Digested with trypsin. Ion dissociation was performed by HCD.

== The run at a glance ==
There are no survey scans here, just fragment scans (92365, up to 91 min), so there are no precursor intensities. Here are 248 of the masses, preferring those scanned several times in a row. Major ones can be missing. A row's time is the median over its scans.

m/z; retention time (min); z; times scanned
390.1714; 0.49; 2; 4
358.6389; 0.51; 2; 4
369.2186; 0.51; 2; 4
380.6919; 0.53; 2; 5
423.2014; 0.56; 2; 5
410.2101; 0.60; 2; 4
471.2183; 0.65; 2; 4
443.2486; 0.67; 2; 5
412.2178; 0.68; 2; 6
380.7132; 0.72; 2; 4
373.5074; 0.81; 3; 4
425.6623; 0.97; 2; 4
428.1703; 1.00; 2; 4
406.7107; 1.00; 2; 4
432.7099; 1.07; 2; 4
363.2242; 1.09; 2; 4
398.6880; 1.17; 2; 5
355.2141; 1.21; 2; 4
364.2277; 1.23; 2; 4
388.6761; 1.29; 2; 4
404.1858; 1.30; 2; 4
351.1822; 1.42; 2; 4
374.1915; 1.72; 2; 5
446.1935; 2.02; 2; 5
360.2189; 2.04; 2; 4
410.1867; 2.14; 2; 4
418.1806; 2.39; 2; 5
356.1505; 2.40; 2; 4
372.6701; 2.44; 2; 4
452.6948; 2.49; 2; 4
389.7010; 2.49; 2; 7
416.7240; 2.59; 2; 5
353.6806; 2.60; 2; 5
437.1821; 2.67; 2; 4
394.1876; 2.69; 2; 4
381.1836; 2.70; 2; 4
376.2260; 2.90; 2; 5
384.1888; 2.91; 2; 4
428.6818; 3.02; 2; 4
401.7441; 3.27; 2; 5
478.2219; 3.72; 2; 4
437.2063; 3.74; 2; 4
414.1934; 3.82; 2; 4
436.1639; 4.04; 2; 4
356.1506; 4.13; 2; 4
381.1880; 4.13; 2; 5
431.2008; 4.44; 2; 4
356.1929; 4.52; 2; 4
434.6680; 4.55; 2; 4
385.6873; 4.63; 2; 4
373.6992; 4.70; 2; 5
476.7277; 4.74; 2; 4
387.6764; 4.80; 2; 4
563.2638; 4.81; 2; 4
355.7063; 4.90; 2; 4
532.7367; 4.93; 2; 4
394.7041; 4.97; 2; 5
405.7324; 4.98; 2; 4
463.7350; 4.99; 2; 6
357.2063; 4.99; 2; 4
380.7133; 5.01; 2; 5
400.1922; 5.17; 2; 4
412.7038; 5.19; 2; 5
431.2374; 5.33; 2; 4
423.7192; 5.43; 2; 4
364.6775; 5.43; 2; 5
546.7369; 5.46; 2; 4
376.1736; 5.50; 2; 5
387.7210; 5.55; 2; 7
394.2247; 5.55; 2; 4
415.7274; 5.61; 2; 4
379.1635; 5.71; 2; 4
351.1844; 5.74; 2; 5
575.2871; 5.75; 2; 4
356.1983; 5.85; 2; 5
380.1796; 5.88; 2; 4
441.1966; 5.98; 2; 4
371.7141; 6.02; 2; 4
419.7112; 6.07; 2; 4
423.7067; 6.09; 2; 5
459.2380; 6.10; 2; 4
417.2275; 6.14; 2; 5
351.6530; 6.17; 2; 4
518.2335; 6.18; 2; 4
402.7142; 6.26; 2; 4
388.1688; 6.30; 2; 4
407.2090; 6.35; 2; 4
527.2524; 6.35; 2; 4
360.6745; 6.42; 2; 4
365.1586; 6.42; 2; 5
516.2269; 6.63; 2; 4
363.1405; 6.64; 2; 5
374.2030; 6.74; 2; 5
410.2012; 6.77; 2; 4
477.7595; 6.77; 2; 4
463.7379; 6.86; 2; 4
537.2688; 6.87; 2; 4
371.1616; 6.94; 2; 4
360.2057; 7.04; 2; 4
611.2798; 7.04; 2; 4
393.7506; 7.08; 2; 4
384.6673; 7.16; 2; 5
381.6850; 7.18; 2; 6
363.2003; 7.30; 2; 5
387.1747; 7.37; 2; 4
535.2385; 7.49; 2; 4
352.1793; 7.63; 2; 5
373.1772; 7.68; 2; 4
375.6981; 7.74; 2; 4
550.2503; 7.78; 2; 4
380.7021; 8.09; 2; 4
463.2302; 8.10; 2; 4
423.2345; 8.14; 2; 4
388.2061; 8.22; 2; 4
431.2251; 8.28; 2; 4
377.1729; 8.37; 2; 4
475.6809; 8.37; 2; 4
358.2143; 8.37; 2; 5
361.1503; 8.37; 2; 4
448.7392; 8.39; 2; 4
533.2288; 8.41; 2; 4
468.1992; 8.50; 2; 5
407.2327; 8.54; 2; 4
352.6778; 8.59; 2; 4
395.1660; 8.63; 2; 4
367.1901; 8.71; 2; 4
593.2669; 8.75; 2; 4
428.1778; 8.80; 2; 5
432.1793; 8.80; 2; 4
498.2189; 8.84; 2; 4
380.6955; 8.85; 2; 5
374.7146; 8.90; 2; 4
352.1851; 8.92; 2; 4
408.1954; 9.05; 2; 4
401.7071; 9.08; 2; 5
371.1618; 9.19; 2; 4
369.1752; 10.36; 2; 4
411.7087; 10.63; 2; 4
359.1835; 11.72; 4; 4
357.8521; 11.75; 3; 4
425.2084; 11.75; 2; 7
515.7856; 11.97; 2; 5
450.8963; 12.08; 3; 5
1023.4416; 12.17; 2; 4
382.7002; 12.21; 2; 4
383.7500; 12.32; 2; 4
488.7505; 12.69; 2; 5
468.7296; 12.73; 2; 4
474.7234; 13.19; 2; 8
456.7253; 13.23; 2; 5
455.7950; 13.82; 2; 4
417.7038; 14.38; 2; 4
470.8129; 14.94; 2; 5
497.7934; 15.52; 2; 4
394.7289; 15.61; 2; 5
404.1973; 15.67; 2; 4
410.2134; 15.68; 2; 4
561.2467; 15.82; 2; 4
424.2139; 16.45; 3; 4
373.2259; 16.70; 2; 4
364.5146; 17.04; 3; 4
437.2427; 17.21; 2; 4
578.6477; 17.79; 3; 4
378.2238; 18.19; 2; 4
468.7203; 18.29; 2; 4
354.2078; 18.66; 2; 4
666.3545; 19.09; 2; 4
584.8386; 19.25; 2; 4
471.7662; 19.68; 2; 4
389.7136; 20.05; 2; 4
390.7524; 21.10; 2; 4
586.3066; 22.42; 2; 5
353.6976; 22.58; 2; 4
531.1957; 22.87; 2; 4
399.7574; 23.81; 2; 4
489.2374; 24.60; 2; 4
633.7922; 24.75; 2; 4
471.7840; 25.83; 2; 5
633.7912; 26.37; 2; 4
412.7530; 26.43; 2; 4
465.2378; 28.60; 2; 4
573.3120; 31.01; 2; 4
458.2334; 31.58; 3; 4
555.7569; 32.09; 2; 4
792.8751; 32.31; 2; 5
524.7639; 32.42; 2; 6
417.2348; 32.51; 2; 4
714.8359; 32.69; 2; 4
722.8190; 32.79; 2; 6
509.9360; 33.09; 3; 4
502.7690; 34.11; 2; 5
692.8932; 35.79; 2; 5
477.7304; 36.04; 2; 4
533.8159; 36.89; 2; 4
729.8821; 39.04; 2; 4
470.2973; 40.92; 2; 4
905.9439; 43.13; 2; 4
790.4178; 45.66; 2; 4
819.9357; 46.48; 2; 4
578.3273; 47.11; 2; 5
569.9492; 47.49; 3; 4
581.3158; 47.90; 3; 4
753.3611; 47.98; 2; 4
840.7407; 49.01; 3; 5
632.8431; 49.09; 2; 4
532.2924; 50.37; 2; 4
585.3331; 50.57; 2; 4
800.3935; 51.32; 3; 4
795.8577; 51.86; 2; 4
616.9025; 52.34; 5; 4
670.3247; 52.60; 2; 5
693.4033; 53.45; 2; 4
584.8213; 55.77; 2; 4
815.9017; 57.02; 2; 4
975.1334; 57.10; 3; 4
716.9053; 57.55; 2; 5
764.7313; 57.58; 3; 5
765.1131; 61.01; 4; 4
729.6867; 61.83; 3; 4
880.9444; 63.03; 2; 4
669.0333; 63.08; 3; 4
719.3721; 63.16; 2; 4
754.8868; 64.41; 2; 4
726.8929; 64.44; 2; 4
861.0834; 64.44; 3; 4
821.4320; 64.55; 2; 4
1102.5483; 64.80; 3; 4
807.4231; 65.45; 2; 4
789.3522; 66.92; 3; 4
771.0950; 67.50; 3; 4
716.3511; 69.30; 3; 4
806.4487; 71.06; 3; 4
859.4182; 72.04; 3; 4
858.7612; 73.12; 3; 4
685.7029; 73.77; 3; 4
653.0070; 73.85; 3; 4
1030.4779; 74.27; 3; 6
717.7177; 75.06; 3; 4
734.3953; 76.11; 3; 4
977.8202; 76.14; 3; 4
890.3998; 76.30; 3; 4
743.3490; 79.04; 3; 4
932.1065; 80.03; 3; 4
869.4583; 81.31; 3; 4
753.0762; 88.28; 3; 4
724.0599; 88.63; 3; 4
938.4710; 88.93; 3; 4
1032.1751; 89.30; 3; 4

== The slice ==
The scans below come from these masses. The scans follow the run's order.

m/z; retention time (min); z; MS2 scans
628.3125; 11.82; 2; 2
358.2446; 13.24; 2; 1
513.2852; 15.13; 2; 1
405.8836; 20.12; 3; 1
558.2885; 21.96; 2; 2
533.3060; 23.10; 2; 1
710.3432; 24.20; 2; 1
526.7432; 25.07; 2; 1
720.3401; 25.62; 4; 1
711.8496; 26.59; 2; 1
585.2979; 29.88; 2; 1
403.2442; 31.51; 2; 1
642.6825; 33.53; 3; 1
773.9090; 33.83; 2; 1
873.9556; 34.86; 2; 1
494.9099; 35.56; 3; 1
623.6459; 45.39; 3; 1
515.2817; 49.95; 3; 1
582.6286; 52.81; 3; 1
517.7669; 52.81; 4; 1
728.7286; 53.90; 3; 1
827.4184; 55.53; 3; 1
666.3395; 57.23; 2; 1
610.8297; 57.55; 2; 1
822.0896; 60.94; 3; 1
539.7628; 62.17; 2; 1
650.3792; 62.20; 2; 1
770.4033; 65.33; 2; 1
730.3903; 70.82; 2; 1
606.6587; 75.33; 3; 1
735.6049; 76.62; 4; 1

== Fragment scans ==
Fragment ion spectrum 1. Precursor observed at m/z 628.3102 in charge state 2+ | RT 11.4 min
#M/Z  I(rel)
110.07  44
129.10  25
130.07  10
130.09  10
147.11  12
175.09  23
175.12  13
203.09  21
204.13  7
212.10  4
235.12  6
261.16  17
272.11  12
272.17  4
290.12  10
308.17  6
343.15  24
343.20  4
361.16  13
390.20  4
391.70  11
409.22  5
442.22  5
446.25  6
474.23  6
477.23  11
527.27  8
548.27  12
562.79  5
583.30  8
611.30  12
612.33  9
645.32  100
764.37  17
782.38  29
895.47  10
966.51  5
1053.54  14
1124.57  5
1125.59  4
What it could be:
1) MASAIHPASEGGK (99%)
Marked peaks: imm. H 110.07, y1-H2O 129.10, y1-NH3 130.09, y1 147.11, a2 175.09, b2 203.09, y2 204.13, internal-HP 235.12, y3 261.16, b3-H2O 272.11, b3 290.12, b4-H2O 343.15, internal-ASAI 343.20, b4 361.16, y4 390.20, y8²⁺ 391.70, internal-SAIH 409.22, a5 446.25, b5 474.23, y5 477.23, y11²⁺ 527.27, y6 548.27, y12²⁺ 562.79, a6 583.30, b6 611.30, y7 645.32, y8-H2O 764.37, y8 782.38, y9 895.47, y10 966.51, y11 1053.54, y12 1124.57

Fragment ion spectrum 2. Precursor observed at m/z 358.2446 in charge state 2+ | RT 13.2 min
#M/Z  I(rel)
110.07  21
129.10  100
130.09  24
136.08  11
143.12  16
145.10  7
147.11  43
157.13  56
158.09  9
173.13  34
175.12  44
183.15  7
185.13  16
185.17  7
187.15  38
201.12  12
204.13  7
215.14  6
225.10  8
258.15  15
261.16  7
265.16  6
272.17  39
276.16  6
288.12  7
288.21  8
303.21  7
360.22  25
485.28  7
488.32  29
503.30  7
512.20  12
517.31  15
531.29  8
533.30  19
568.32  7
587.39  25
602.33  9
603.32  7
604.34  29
What it could be: no confident match

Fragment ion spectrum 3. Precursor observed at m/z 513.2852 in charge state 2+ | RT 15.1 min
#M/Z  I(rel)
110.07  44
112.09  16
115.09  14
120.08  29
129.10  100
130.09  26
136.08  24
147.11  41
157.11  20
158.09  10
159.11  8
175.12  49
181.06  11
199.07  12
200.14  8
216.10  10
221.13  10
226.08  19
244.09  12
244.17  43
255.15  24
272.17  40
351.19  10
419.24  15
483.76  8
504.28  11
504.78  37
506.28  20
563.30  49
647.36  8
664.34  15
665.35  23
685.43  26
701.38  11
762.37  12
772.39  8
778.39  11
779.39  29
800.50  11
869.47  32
What it could be:
1) RPAPPQFGR (98%)
Marked peaks: imm. R-NH3 112.09, imm. F 120.08, y1-H2O 157.11, y1-NH3 158.09, y1 175.12, y6²⁺ 351.19, parent-H2O²⁺ 504.28, parent-NH3²⁺ 504.78, b6 647.36, y6 701.38, y8 869.47

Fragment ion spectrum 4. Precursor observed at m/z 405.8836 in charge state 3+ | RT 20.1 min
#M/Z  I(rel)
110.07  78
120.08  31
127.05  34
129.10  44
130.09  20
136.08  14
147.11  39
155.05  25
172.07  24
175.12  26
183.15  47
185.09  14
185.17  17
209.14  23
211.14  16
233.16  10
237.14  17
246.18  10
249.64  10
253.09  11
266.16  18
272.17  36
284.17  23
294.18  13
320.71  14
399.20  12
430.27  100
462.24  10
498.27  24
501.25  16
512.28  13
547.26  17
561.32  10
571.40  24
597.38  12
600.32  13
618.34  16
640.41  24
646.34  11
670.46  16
What it could be:
1) KFEGLELDHK (99%)
Marked peaks: imm. H 110.07, imm. F 120.08, y1-H2O 129.10, y1-NH3 130.09, y1 147.11, y2 284.17, y3 399.20, b4 462.24, y4 512.28

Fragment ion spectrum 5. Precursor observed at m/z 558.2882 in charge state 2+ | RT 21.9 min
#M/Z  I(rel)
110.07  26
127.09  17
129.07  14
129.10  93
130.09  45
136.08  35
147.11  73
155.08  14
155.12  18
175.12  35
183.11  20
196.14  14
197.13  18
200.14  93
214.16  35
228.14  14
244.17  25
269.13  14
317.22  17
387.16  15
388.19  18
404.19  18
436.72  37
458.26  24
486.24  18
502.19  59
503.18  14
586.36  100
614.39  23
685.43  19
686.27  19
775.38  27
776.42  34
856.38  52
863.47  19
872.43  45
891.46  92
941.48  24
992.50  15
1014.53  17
What it could be:
1) DRDDPSLGLK (99%)
Marked peaks: y1-H2O 129.10, y1-NH3 130.09, y1 147.11, y3 317.22, b3 387.16, b4 502.19, y6 614.39, b8 856.38

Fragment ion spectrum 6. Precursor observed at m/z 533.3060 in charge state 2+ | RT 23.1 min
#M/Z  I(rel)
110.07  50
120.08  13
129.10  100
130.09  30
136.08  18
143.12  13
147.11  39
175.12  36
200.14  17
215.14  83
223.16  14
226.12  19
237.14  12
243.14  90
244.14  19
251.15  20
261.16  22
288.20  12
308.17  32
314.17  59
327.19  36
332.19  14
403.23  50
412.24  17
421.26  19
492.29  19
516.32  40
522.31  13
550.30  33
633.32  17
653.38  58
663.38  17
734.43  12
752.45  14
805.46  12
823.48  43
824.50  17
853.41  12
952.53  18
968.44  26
What it could be:
1) LEAVHIAANK (99%)
Marked peaks: imm. H 110.07, y1-H2O 129.10, y1-NH3 130.09, y1 147.11, a2 215.14, internal-HI-CO 223.16, internal-VH 237.14, b2 243.14, internal-HI 251.15, y2 261.16, internal-AVH 308.17, b3 314.17, y6²⁺ 327.19, y3 332.19, y4 403.23, y8²⁺ 412.24, internal-AVHI 421.26, y5 516.32, a5 522.31, b5 550.30, y6 653.38, b6 663.38, b7 734.43, y7 752.45, b8 805.46, y8 823.48, y9 952.53

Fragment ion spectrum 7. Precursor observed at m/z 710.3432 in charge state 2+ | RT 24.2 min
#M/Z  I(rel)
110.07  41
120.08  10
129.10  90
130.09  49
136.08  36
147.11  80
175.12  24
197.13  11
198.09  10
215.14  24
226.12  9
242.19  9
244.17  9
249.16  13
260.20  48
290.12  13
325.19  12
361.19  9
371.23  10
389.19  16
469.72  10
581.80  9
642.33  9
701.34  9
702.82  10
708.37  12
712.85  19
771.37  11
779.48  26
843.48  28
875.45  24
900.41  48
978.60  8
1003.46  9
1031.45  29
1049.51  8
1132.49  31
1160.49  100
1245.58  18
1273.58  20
What it could be:
1) AGELRDEEMELK (99%)
Marked peaks: y1-H2O 129.10, y1-NH3 130.09, y1 147.11, y2-H2O 242.19, y2 260.20, y3-H2O 371.23, y9²⁺ 581.80, b6 642.33, parent-H2O²⁺ 701.34, b7 771.37, b8 900.41, a9 1003.46, b9 1031.45, y8 1049.51, a10 1132.49, b10 1160.49, a11 1245.58, b11 1273.58

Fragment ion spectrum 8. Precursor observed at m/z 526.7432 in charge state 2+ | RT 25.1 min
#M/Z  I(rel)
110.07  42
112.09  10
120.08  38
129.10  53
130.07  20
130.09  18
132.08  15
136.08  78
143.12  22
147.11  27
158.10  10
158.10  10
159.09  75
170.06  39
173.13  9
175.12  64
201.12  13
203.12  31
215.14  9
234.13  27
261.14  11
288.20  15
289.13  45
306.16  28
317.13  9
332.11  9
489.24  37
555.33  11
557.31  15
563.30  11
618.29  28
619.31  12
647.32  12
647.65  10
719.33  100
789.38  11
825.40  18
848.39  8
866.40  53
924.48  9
What it could be:
1) WFTEGQER (99%)
Marked peaks: imm. R-NH3 112.09, imm. F 120.08, imm. W 159.09, y1 175.12, a2 306.16, y4 489.24, y5 618.29, y6 719.33, y7-H2O 848.39, y7 866.40

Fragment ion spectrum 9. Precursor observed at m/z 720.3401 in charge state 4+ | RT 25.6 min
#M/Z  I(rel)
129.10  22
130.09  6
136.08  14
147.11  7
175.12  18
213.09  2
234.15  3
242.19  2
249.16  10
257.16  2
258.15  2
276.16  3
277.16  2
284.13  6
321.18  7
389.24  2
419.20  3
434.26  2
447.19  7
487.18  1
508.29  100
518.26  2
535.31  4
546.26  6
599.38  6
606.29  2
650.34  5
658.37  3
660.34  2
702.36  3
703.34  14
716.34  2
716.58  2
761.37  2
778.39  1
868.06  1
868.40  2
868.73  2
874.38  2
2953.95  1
What it could be: no reliable match

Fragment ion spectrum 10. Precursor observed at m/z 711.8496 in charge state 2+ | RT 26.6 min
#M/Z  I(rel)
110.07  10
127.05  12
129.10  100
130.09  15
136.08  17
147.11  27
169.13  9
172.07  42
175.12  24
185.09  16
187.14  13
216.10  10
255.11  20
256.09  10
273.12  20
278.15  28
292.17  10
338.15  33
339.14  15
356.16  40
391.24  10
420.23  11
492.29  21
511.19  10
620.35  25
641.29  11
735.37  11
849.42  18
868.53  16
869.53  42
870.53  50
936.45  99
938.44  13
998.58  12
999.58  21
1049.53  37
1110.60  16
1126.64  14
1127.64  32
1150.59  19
What it could be:
1) GNTTISNDGATIMK (99%)
Marked peaks: y1-H2O 129.10, y1-NH3 130.09, y1 147.11, b2 172.07, internal-NT 216.10, b3-H2O 255.11, b3-NH3 256.09, b3 273.12, y2 278.15, b4-H2O 356.16, y3 391.24, y4 492.29, y6 620.35, y7 735.37, y8 849.42, y9 936.45, y10 1049.53, y11 1150.59

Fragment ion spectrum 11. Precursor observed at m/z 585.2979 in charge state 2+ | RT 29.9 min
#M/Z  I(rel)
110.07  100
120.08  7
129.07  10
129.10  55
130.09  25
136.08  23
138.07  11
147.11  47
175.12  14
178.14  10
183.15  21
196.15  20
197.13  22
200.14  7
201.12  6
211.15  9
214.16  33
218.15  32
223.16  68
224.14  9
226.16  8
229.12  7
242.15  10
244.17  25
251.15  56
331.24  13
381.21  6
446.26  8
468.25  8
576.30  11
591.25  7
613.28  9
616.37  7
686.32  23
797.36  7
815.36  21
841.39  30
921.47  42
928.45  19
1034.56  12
What it could be:
1) QIIESMSYAK (99%)
Marked peaks: y1-H2O 129.10, y1-NH3 130.09, imm. Y 136.08, y1 147.11, y2-H2O 200.14, y2-NH3 201.12, a2 214.16, y2 218.15, b2 242.15, y3 381.21, y4 468.25, parent-H2O²⁺ 576.30, y6 686.32, y7-H2O 797.36, y7 815.36, y8 928.45

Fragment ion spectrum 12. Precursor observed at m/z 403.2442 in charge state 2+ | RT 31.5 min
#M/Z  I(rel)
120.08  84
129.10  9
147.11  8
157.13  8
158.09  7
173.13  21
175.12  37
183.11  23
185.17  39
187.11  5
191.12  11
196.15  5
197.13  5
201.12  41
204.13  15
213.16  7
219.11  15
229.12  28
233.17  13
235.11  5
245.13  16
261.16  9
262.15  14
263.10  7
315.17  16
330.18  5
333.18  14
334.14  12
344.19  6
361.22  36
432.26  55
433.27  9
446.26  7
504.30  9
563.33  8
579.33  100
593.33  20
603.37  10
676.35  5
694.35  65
What it could be:
1) VIFIEGK (90%)
Marked peaks: imm. F 120.08, y1-H2O 129.10, y1 147.11, a2 185.17, y2-NH3 187.11, y2 204.13, b2 213.16, y3-H2O 315.17, y3 333.18, y4 446.26, y5 593.33

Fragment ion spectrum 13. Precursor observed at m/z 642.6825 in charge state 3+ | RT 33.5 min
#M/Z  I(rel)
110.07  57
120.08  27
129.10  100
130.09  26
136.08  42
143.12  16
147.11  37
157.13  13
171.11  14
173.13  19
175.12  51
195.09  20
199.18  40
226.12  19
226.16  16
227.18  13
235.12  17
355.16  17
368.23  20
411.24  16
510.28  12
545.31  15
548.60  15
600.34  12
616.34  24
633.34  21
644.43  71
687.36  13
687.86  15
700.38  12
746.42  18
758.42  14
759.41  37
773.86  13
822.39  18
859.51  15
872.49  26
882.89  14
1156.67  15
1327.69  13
What it could be:
1) LLEDKPGQQSTIAGIEAR (90%)
Marked peaks: y1 175.12, a2 199.18, b2 227.18, y5 545.31, y6 616.34, y13 1327.69

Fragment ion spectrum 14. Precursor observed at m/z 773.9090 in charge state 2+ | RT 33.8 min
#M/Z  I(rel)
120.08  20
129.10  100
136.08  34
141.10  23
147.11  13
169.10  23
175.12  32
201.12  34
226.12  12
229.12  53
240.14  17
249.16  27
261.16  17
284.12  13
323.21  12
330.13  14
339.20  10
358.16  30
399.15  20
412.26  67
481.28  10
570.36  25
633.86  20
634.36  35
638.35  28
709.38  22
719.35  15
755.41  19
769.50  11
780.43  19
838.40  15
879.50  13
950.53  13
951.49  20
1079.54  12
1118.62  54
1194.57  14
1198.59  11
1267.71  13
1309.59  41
What it could be:
1) VEEAPAAVAAPEPPKA (99%)
Marked peaks: a2 201.12, b2 229.12, internal-APA 240.14, internal-PPK 323.21, internal-EEA 330.13, internal-PAAV 339.20, b3 358.16, y4 412.26, internal-PAAVAA 481.28, y6 638.35, y8 780.43, y9 879.50, y10 950.53, y12 1118.62

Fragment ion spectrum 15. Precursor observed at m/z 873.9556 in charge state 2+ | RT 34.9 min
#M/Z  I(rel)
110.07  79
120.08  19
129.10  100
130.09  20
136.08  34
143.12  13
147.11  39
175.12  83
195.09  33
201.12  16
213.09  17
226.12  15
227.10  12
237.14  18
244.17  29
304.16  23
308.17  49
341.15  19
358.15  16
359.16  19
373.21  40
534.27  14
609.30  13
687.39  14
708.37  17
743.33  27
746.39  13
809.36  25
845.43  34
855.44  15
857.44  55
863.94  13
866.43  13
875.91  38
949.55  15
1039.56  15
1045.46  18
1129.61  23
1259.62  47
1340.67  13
What it could be:
1) AVHVSDVPNLDQVPEK (85%)
2) another sequence or form (15%)
Marked peaks: imm. H 110.07, y1-H2O 129.10, y1-NH3 130.09, a2 143.12, y1 147.11, b3 308.17, y3 373.21, b6 609.30, b7 708.37, y9 1039.56, y12 1340.67

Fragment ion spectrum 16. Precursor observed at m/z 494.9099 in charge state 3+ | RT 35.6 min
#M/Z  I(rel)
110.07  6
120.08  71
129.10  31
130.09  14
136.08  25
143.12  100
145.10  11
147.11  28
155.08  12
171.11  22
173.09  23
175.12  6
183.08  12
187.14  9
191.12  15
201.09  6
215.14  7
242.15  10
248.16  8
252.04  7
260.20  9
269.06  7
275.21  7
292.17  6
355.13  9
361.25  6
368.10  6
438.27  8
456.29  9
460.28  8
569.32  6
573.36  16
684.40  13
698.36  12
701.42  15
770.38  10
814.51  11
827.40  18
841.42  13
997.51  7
What it could be:
1) GLEADGLEEMYKK (99%)
Marked peaks: y1-H2O 129.10, y1-NH3 130.09, imm. Y 136.08, a2 143.12, y1 147.11, b2 171.11, y2 275.21, y3 438.27, y4 569.32, y5 698.36, y6 827.40, y8 997.51
Further peaks fit a co-eluting peptide: ATLQLAEIK/2 at m/z 493.80, with b2 173.09, y2 260.20, y4 460.28, y5 573.36, y6 701.42, y7 814.51

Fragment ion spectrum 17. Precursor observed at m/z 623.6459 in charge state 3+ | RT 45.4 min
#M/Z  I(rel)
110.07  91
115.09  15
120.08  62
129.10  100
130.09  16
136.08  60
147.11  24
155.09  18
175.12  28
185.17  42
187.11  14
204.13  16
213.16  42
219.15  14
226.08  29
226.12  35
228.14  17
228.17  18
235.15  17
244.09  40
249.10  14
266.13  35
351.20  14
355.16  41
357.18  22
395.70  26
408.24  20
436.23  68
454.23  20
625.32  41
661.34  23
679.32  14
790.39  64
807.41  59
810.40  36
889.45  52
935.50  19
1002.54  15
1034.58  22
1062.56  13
What it could be:
1) YVDMIANPEVADTFRK (55%)
2) another sequence or form (45%)
Marked peaks: imm. F 120.08, y1-H2O 129.10, y1-NH3 130.09, imm. Y 136.08, y1 147.11, a2 235.15, y9 1062.56

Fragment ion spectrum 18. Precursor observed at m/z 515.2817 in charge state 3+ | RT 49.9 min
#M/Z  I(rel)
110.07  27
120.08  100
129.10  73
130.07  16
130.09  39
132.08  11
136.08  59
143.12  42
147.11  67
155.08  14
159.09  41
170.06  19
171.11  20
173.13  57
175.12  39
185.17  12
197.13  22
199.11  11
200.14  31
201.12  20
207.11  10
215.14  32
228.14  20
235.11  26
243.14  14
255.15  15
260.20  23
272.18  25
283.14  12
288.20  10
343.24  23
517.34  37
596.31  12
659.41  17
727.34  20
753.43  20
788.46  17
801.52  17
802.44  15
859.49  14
What it could be:
1) ELATQAAAEANTLLK (90%)
Marked peaks: y1-H2O 129.10, y1-NH3 130.09, y1 147.11, a2 215.14, b2 243.14, y2 260.20, b6-H2O 596.31, y6 659.41, y7 788.46, y8 859.49

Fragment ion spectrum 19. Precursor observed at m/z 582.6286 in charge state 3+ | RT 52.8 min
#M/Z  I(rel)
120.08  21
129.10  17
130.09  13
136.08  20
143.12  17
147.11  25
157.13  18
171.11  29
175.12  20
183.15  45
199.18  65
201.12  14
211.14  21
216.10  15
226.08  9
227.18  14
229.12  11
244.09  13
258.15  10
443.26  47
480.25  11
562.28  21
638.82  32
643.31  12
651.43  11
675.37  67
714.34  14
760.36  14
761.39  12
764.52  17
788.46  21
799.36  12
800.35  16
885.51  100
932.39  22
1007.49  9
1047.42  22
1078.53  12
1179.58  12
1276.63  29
What it could be: unknown

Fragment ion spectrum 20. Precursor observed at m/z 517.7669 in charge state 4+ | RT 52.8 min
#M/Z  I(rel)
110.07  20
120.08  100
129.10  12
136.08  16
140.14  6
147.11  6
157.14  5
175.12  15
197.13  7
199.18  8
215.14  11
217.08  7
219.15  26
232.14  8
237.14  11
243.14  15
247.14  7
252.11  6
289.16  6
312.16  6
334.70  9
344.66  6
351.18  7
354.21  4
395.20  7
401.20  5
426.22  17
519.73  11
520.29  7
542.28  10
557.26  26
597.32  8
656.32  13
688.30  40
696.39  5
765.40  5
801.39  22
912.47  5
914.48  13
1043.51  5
What it could be:
1) FVVHNVSELELLMMHNR (99%)
Marked peaks: imm. H 110.07, imm. F 120.08, y1 175.12, internal-EL-CO 215.14, internal-SE 217.08, a2 219.15, internal-VH 237.14, internal-EL 243.14, b2 247.14, internal-HN 252.11, y2 289.16, y5²⁺ 344.66, internal-VHN 351.18, y6²⁺ 401.20, y3 426.22, y4 557.26, b5 597.32, y5 688.30, b6 696.39, b7-H2O 765.40, y6 801.39, b8 912.47, y7 914.48, y8 1043.51

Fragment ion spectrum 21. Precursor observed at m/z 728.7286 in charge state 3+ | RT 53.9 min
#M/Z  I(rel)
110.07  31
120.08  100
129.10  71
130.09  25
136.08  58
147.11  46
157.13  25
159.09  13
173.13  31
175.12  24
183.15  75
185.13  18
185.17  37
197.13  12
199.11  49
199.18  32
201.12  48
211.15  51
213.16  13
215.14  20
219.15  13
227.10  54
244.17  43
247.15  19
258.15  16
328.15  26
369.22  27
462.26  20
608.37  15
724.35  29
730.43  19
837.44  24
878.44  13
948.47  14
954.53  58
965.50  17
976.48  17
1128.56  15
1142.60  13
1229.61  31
What it could be:
1) VIPIITEEFGYTNVHQVPK (60%)
2) another sequence or form (40%)
Marked peaks: imm. H 110.07, imm. F 120.08, y1-H2O 129.10, y1-NH3 130.09, imm. Y 136.08, y1 147.11, a2 185.17, b2 213.16, y2 244.17, y10 1142.60

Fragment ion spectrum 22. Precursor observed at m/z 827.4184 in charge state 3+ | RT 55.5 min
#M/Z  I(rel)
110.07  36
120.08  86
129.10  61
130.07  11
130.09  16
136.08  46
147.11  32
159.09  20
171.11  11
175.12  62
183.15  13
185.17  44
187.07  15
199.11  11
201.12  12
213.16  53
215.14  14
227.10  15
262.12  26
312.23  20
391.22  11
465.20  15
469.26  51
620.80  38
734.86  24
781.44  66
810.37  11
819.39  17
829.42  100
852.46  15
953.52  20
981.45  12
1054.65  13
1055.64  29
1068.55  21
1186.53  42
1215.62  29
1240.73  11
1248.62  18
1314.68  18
What it could be:
1) LVQTM(ox)DYSVIVFDTAPTGHTLR (90%)
Marked peaks: imm. H 110.07, imm. F 120.08, imm. Y 136.08, internal-PT-CO 171.11, y1 175.12, a2 185.17, internal-PT 199.11, b2 213.16, internal-TL 215.14, internal-VIV 312.23, y7²⁺ 391.22, internal-DYSV 465.20, y7 781.44, y9 953.52, y10 1068.55, y11 1215.62, b11-NH3 1248.62, y12 1314.68

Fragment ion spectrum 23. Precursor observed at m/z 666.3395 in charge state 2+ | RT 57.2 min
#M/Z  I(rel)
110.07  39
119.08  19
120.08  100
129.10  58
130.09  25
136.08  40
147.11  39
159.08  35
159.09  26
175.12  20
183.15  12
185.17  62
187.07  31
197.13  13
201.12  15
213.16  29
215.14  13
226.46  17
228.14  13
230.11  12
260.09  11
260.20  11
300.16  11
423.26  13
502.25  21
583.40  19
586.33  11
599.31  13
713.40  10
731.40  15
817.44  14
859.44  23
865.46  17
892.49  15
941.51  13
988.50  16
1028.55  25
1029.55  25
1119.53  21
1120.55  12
What it could be:
1) VLMESWYYLK (99%)
Marked peaks: y1-H2O 129.10, y1-NH3 130.09, imm. Y 136.08, y1 147.11, imm. W 159.09, a2 185.17, b2 213.16, y2 260.20, y3 423.26, y4 586.33, y6 859.44, y7 988.50, y8 1119.53

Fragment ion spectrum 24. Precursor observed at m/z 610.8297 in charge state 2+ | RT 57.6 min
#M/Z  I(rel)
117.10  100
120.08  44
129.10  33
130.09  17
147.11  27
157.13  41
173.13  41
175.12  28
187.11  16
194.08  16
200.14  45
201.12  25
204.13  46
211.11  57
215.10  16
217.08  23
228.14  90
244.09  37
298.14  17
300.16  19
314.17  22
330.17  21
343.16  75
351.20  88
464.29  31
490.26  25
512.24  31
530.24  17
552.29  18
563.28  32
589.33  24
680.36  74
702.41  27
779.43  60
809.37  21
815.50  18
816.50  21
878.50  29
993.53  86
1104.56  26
What it could be:
1) VQDVVSEIFGK (99%)
Marked peaks: imm. F 120.08, y1-H2O 129.10, y1-NH3 130.09, y1 147.11, y2-NH3 187.11, a2 200.14, y2 204.13, b2-NH3 211.11, internal-DV 215.10, internal-SE 217.08, b2 228.14, internal-QD 244.09, internal-DVV 314.17, internal-SEI 330.17, b3 343.16, y3 351.20, y4 464.29, y10-H2O²⁺ 552.29, y6 680.36, y7 779.43, y8 878.50, y9 993.53, y10-NH3 1104.56

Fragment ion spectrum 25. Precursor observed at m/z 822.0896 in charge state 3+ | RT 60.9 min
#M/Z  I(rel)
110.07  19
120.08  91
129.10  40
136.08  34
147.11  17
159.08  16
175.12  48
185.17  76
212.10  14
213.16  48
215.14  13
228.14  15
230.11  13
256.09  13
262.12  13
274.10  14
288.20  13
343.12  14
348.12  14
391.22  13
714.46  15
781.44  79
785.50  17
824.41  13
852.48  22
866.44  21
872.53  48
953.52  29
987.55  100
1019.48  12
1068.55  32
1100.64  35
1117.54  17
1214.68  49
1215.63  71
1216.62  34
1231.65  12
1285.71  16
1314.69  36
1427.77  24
Relative to scan 22, this peptide measures about 15.99 Da lighter. Shared peaks include that scan's b2, y1, y7, y7²⁺, y9, y10 and y12.
What it could be:
1) LVQTMDYSVIVFDTAPTGHTLR (90%)
Marked peaks: imm. H 110.07, imm. F 120.08, imm. Y 136.08, internal-TG 159.08, y1 175.12, a2 185.17, internal-QT-H2O 212.10, b2 213.16, internal-TL 215.14, internal-VQ 228.14, internal-QT 230.11, y2 288.20, y7²⁺ 391.22, y7 781.44, y8 852.48, y9 953.52, b9-H2O 1019.48, y10 1068.55, b11-H2O 1231.65, y12 1314.69, y13 1427.77

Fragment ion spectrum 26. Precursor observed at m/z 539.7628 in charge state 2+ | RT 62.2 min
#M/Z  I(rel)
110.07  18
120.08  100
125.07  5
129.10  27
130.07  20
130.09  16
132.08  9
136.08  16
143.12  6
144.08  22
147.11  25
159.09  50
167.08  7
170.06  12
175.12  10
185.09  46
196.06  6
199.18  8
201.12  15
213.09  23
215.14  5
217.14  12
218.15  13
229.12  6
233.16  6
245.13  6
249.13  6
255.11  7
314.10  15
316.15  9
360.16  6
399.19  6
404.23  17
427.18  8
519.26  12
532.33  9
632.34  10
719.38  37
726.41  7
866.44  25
What it could be:
1) DPFSLDWAK (99%)
Marked peaks: imm. F 120.08, y1-H2O 129.10, y1-NH3 130.09, y1 147.11, imm. W 159.09, a2 185.09, y2-NH3 201.12, b2 213.09, internal-PF-CO 217.14, y2 218.15, internal-LD 229.12, internal-PF 245.13, internal-SLD 316.15, b3 360.16, y3 404.23, y4 519.26, y5 632.34, y6 719.38, y7 866.44

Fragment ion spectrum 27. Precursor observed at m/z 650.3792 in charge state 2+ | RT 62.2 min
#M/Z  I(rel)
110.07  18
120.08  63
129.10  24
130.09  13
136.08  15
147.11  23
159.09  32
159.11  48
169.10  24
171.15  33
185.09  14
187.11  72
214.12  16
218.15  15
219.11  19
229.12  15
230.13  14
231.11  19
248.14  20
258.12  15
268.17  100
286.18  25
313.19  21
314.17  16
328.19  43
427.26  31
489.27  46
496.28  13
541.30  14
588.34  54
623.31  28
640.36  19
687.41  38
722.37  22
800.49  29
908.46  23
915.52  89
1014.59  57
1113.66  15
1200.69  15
What it could be:
1) VSVVDLVVNVEK (99%)
Marked peaks: y1-H2O 129.10, y1-NH3 130.09, y1 147.11, a2 159.11, b2-H2O 169.10, b2 187.11, internal-VN 214.12, internal-DL 229.12, b3-H2O 268.17, b3 286.18, internal-VVN 313.19, internal-VVD 314.17, internal-VDL 328.19, internal-VVDL 427.26, y4 489.27, y5 588.34, y6 687.41, y7 800.49, y8 915.52, y9 1014.59, y10 1113.66, y11 1200.69

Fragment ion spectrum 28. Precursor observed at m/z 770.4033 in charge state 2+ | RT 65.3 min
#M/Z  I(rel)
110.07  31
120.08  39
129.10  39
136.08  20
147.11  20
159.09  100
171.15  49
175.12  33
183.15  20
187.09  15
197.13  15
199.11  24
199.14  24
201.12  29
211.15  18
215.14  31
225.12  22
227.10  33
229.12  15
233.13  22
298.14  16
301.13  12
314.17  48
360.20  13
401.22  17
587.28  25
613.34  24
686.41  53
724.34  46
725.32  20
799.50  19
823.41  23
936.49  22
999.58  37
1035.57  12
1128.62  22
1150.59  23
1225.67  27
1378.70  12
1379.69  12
What it could be:
1) AGWPEAELPDLTLK (90%)
Marked peaks: y1-H2O 129.10, y1 147.11, imm. W 159.09, internal-PEA 298.14, internal-AEL 314.17, y11²⁺ 613.34, y6 686.41, y7 799.50, y9 999.58, y10 1128.62, y11 1225.67

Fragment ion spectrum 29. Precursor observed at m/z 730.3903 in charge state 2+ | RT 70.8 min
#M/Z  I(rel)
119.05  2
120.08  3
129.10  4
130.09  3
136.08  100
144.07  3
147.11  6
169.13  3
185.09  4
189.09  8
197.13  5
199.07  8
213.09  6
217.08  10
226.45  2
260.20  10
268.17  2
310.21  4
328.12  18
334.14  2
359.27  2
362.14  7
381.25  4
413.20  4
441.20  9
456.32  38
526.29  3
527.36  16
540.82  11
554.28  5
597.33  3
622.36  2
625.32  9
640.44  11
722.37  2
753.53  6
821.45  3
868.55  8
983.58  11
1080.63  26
What it could be:
1) DTYPDDLLAPVLK (99%)
Marked peaks: y1-H2O 129.10, y1-NH3 130.09, imm. Y 136.08, y1 147.11, internal-PV-CO 169.13, internal-PD-CO 185.09, a2 189.09, internal-PV 197.13, b2-H2O 199.07, internal-PD 213.09, b2 217.08, y2 260.20, internal-APV 268.17, internal-PVL 310.21, internal-PDD 328.12, y3 359.27, b3-H2O 362.14, internal-LAPV 381.25, internal-PDDL 441.20, y4 456.32, y5 527.36, y10²⁺ 540.82, internal-PDDLL 554.28, y11²⁺ 622.36, internal-PDDLLA 625.32, y6 640.44, y7 753.53, y8 868.55, y9 983.58, y10 1080.63

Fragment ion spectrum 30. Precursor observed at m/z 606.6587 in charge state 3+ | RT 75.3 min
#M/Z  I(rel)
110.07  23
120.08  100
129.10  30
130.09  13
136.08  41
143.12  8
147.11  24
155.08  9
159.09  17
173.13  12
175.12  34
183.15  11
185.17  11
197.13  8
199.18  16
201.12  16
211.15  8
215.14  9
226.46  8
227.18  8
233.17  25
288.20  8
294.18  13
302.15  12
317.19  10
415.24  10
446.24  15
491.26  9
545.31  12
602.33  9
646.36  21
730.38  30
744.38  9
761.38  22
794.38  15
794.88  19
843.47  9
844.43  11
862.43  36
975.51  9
What it could be:
1) PGFISVEILTDTVEAAR (99%)
Marked peaks: imm. F 120.08, b2 155.08, internal-IS-CO 173.13, y1 175.12, internal-LT-H2O 197.13, internal-IL-CO 199.18, internal-IS 201.12, internal-LT 215.14, internal-IL 227.18, b3 302.15, y3 317.19, b4 415.24, y4 446.24, y5 545.31, y6 646.36, b7 730.38, y7 761.38, b8 843.47, y8-H2O 844.43, y8 862.43, y9 975.51

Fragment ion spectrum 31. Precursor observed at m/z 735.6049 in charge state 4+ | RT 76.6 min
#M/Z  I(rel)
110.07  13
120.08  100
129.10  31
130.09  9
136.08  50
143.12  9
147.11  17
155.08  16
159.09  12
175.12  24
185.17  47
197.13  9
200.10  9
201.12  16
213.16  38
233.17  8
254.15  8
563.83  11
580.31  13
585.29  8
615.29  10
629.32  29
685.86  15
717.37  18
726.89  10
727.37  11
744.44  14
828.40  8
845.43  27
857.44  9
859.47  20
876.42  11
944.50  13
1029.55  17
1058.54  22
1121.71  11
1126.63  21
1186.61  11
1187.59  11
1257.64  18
What it could be:
1) VAMEDLLYEYGVDLVFNGHVHAYER (60%)
2) another sequence or form (40%)
Marked peaks: imm. H 110.07, imm. F 120.08, imm. Y 136.08, a2 143.12, y1 175.12, y10²⁺ 615.29, y14²⁺ 828.40

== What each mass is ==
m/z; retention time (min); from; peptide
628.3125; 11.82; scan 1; MASAIHPASEGGK
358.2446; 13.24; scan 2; no label
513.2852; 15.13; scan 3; RPAPPQFGR
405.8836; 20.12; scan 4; KFEGLELDHK
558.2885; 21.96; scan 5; DRDDPSLGLK
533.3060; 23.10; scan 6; LEAVHIAANK
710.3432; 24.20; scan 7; AGELRDEEMELK
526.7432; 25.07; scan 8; WFTEGQER
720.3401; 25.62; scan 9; no label
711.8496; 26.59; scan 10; GNTTISNDGATIMK
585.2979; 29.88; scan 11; QIIESMSYAK
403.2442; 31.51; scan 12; VIFIEGK
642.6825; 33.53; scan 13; LLEDKPGQQSTIAGIEAR
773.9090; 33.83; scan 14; VEEAPAAVAAPEPPKA
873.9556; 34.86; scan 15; AVHVSDVPNLDQVPEK
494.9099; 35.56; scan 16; GLEADGLEEMYKK
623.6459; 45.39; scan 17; YVDMIANPEVADTFRK (uncertain)
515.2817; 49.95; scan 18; ELATQAAAEANTLLK
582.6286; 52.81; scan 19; no label
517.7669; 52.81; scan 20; FVVHNVSELELLMMHNR
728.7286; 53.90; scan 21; VIPIITEEFGYTNVHQVPK (uncertain)
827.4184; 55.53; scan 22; LVQTM(ox)DYSVIVFDTAPTGHTLR
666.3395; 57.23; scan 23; VLMESWYYLK
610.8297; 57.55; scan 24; VQDVVSEIFGK
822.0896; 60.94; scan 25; LVQTMDYSVIVFDTAPTGHTLR
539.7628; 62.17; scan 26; DPFSLDWAK
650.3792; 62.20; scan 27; VSVVDLVVNVEK
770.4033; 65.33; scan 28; AGWPEAELPDLTLK
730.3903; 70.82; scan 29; DTYPDDLLAPVLK
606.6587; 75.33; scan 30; PGFISVEILTDTVEAAR
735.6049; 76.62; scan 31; VAMEDLLYEYGVDLVFNGHVHAYER (uncertain)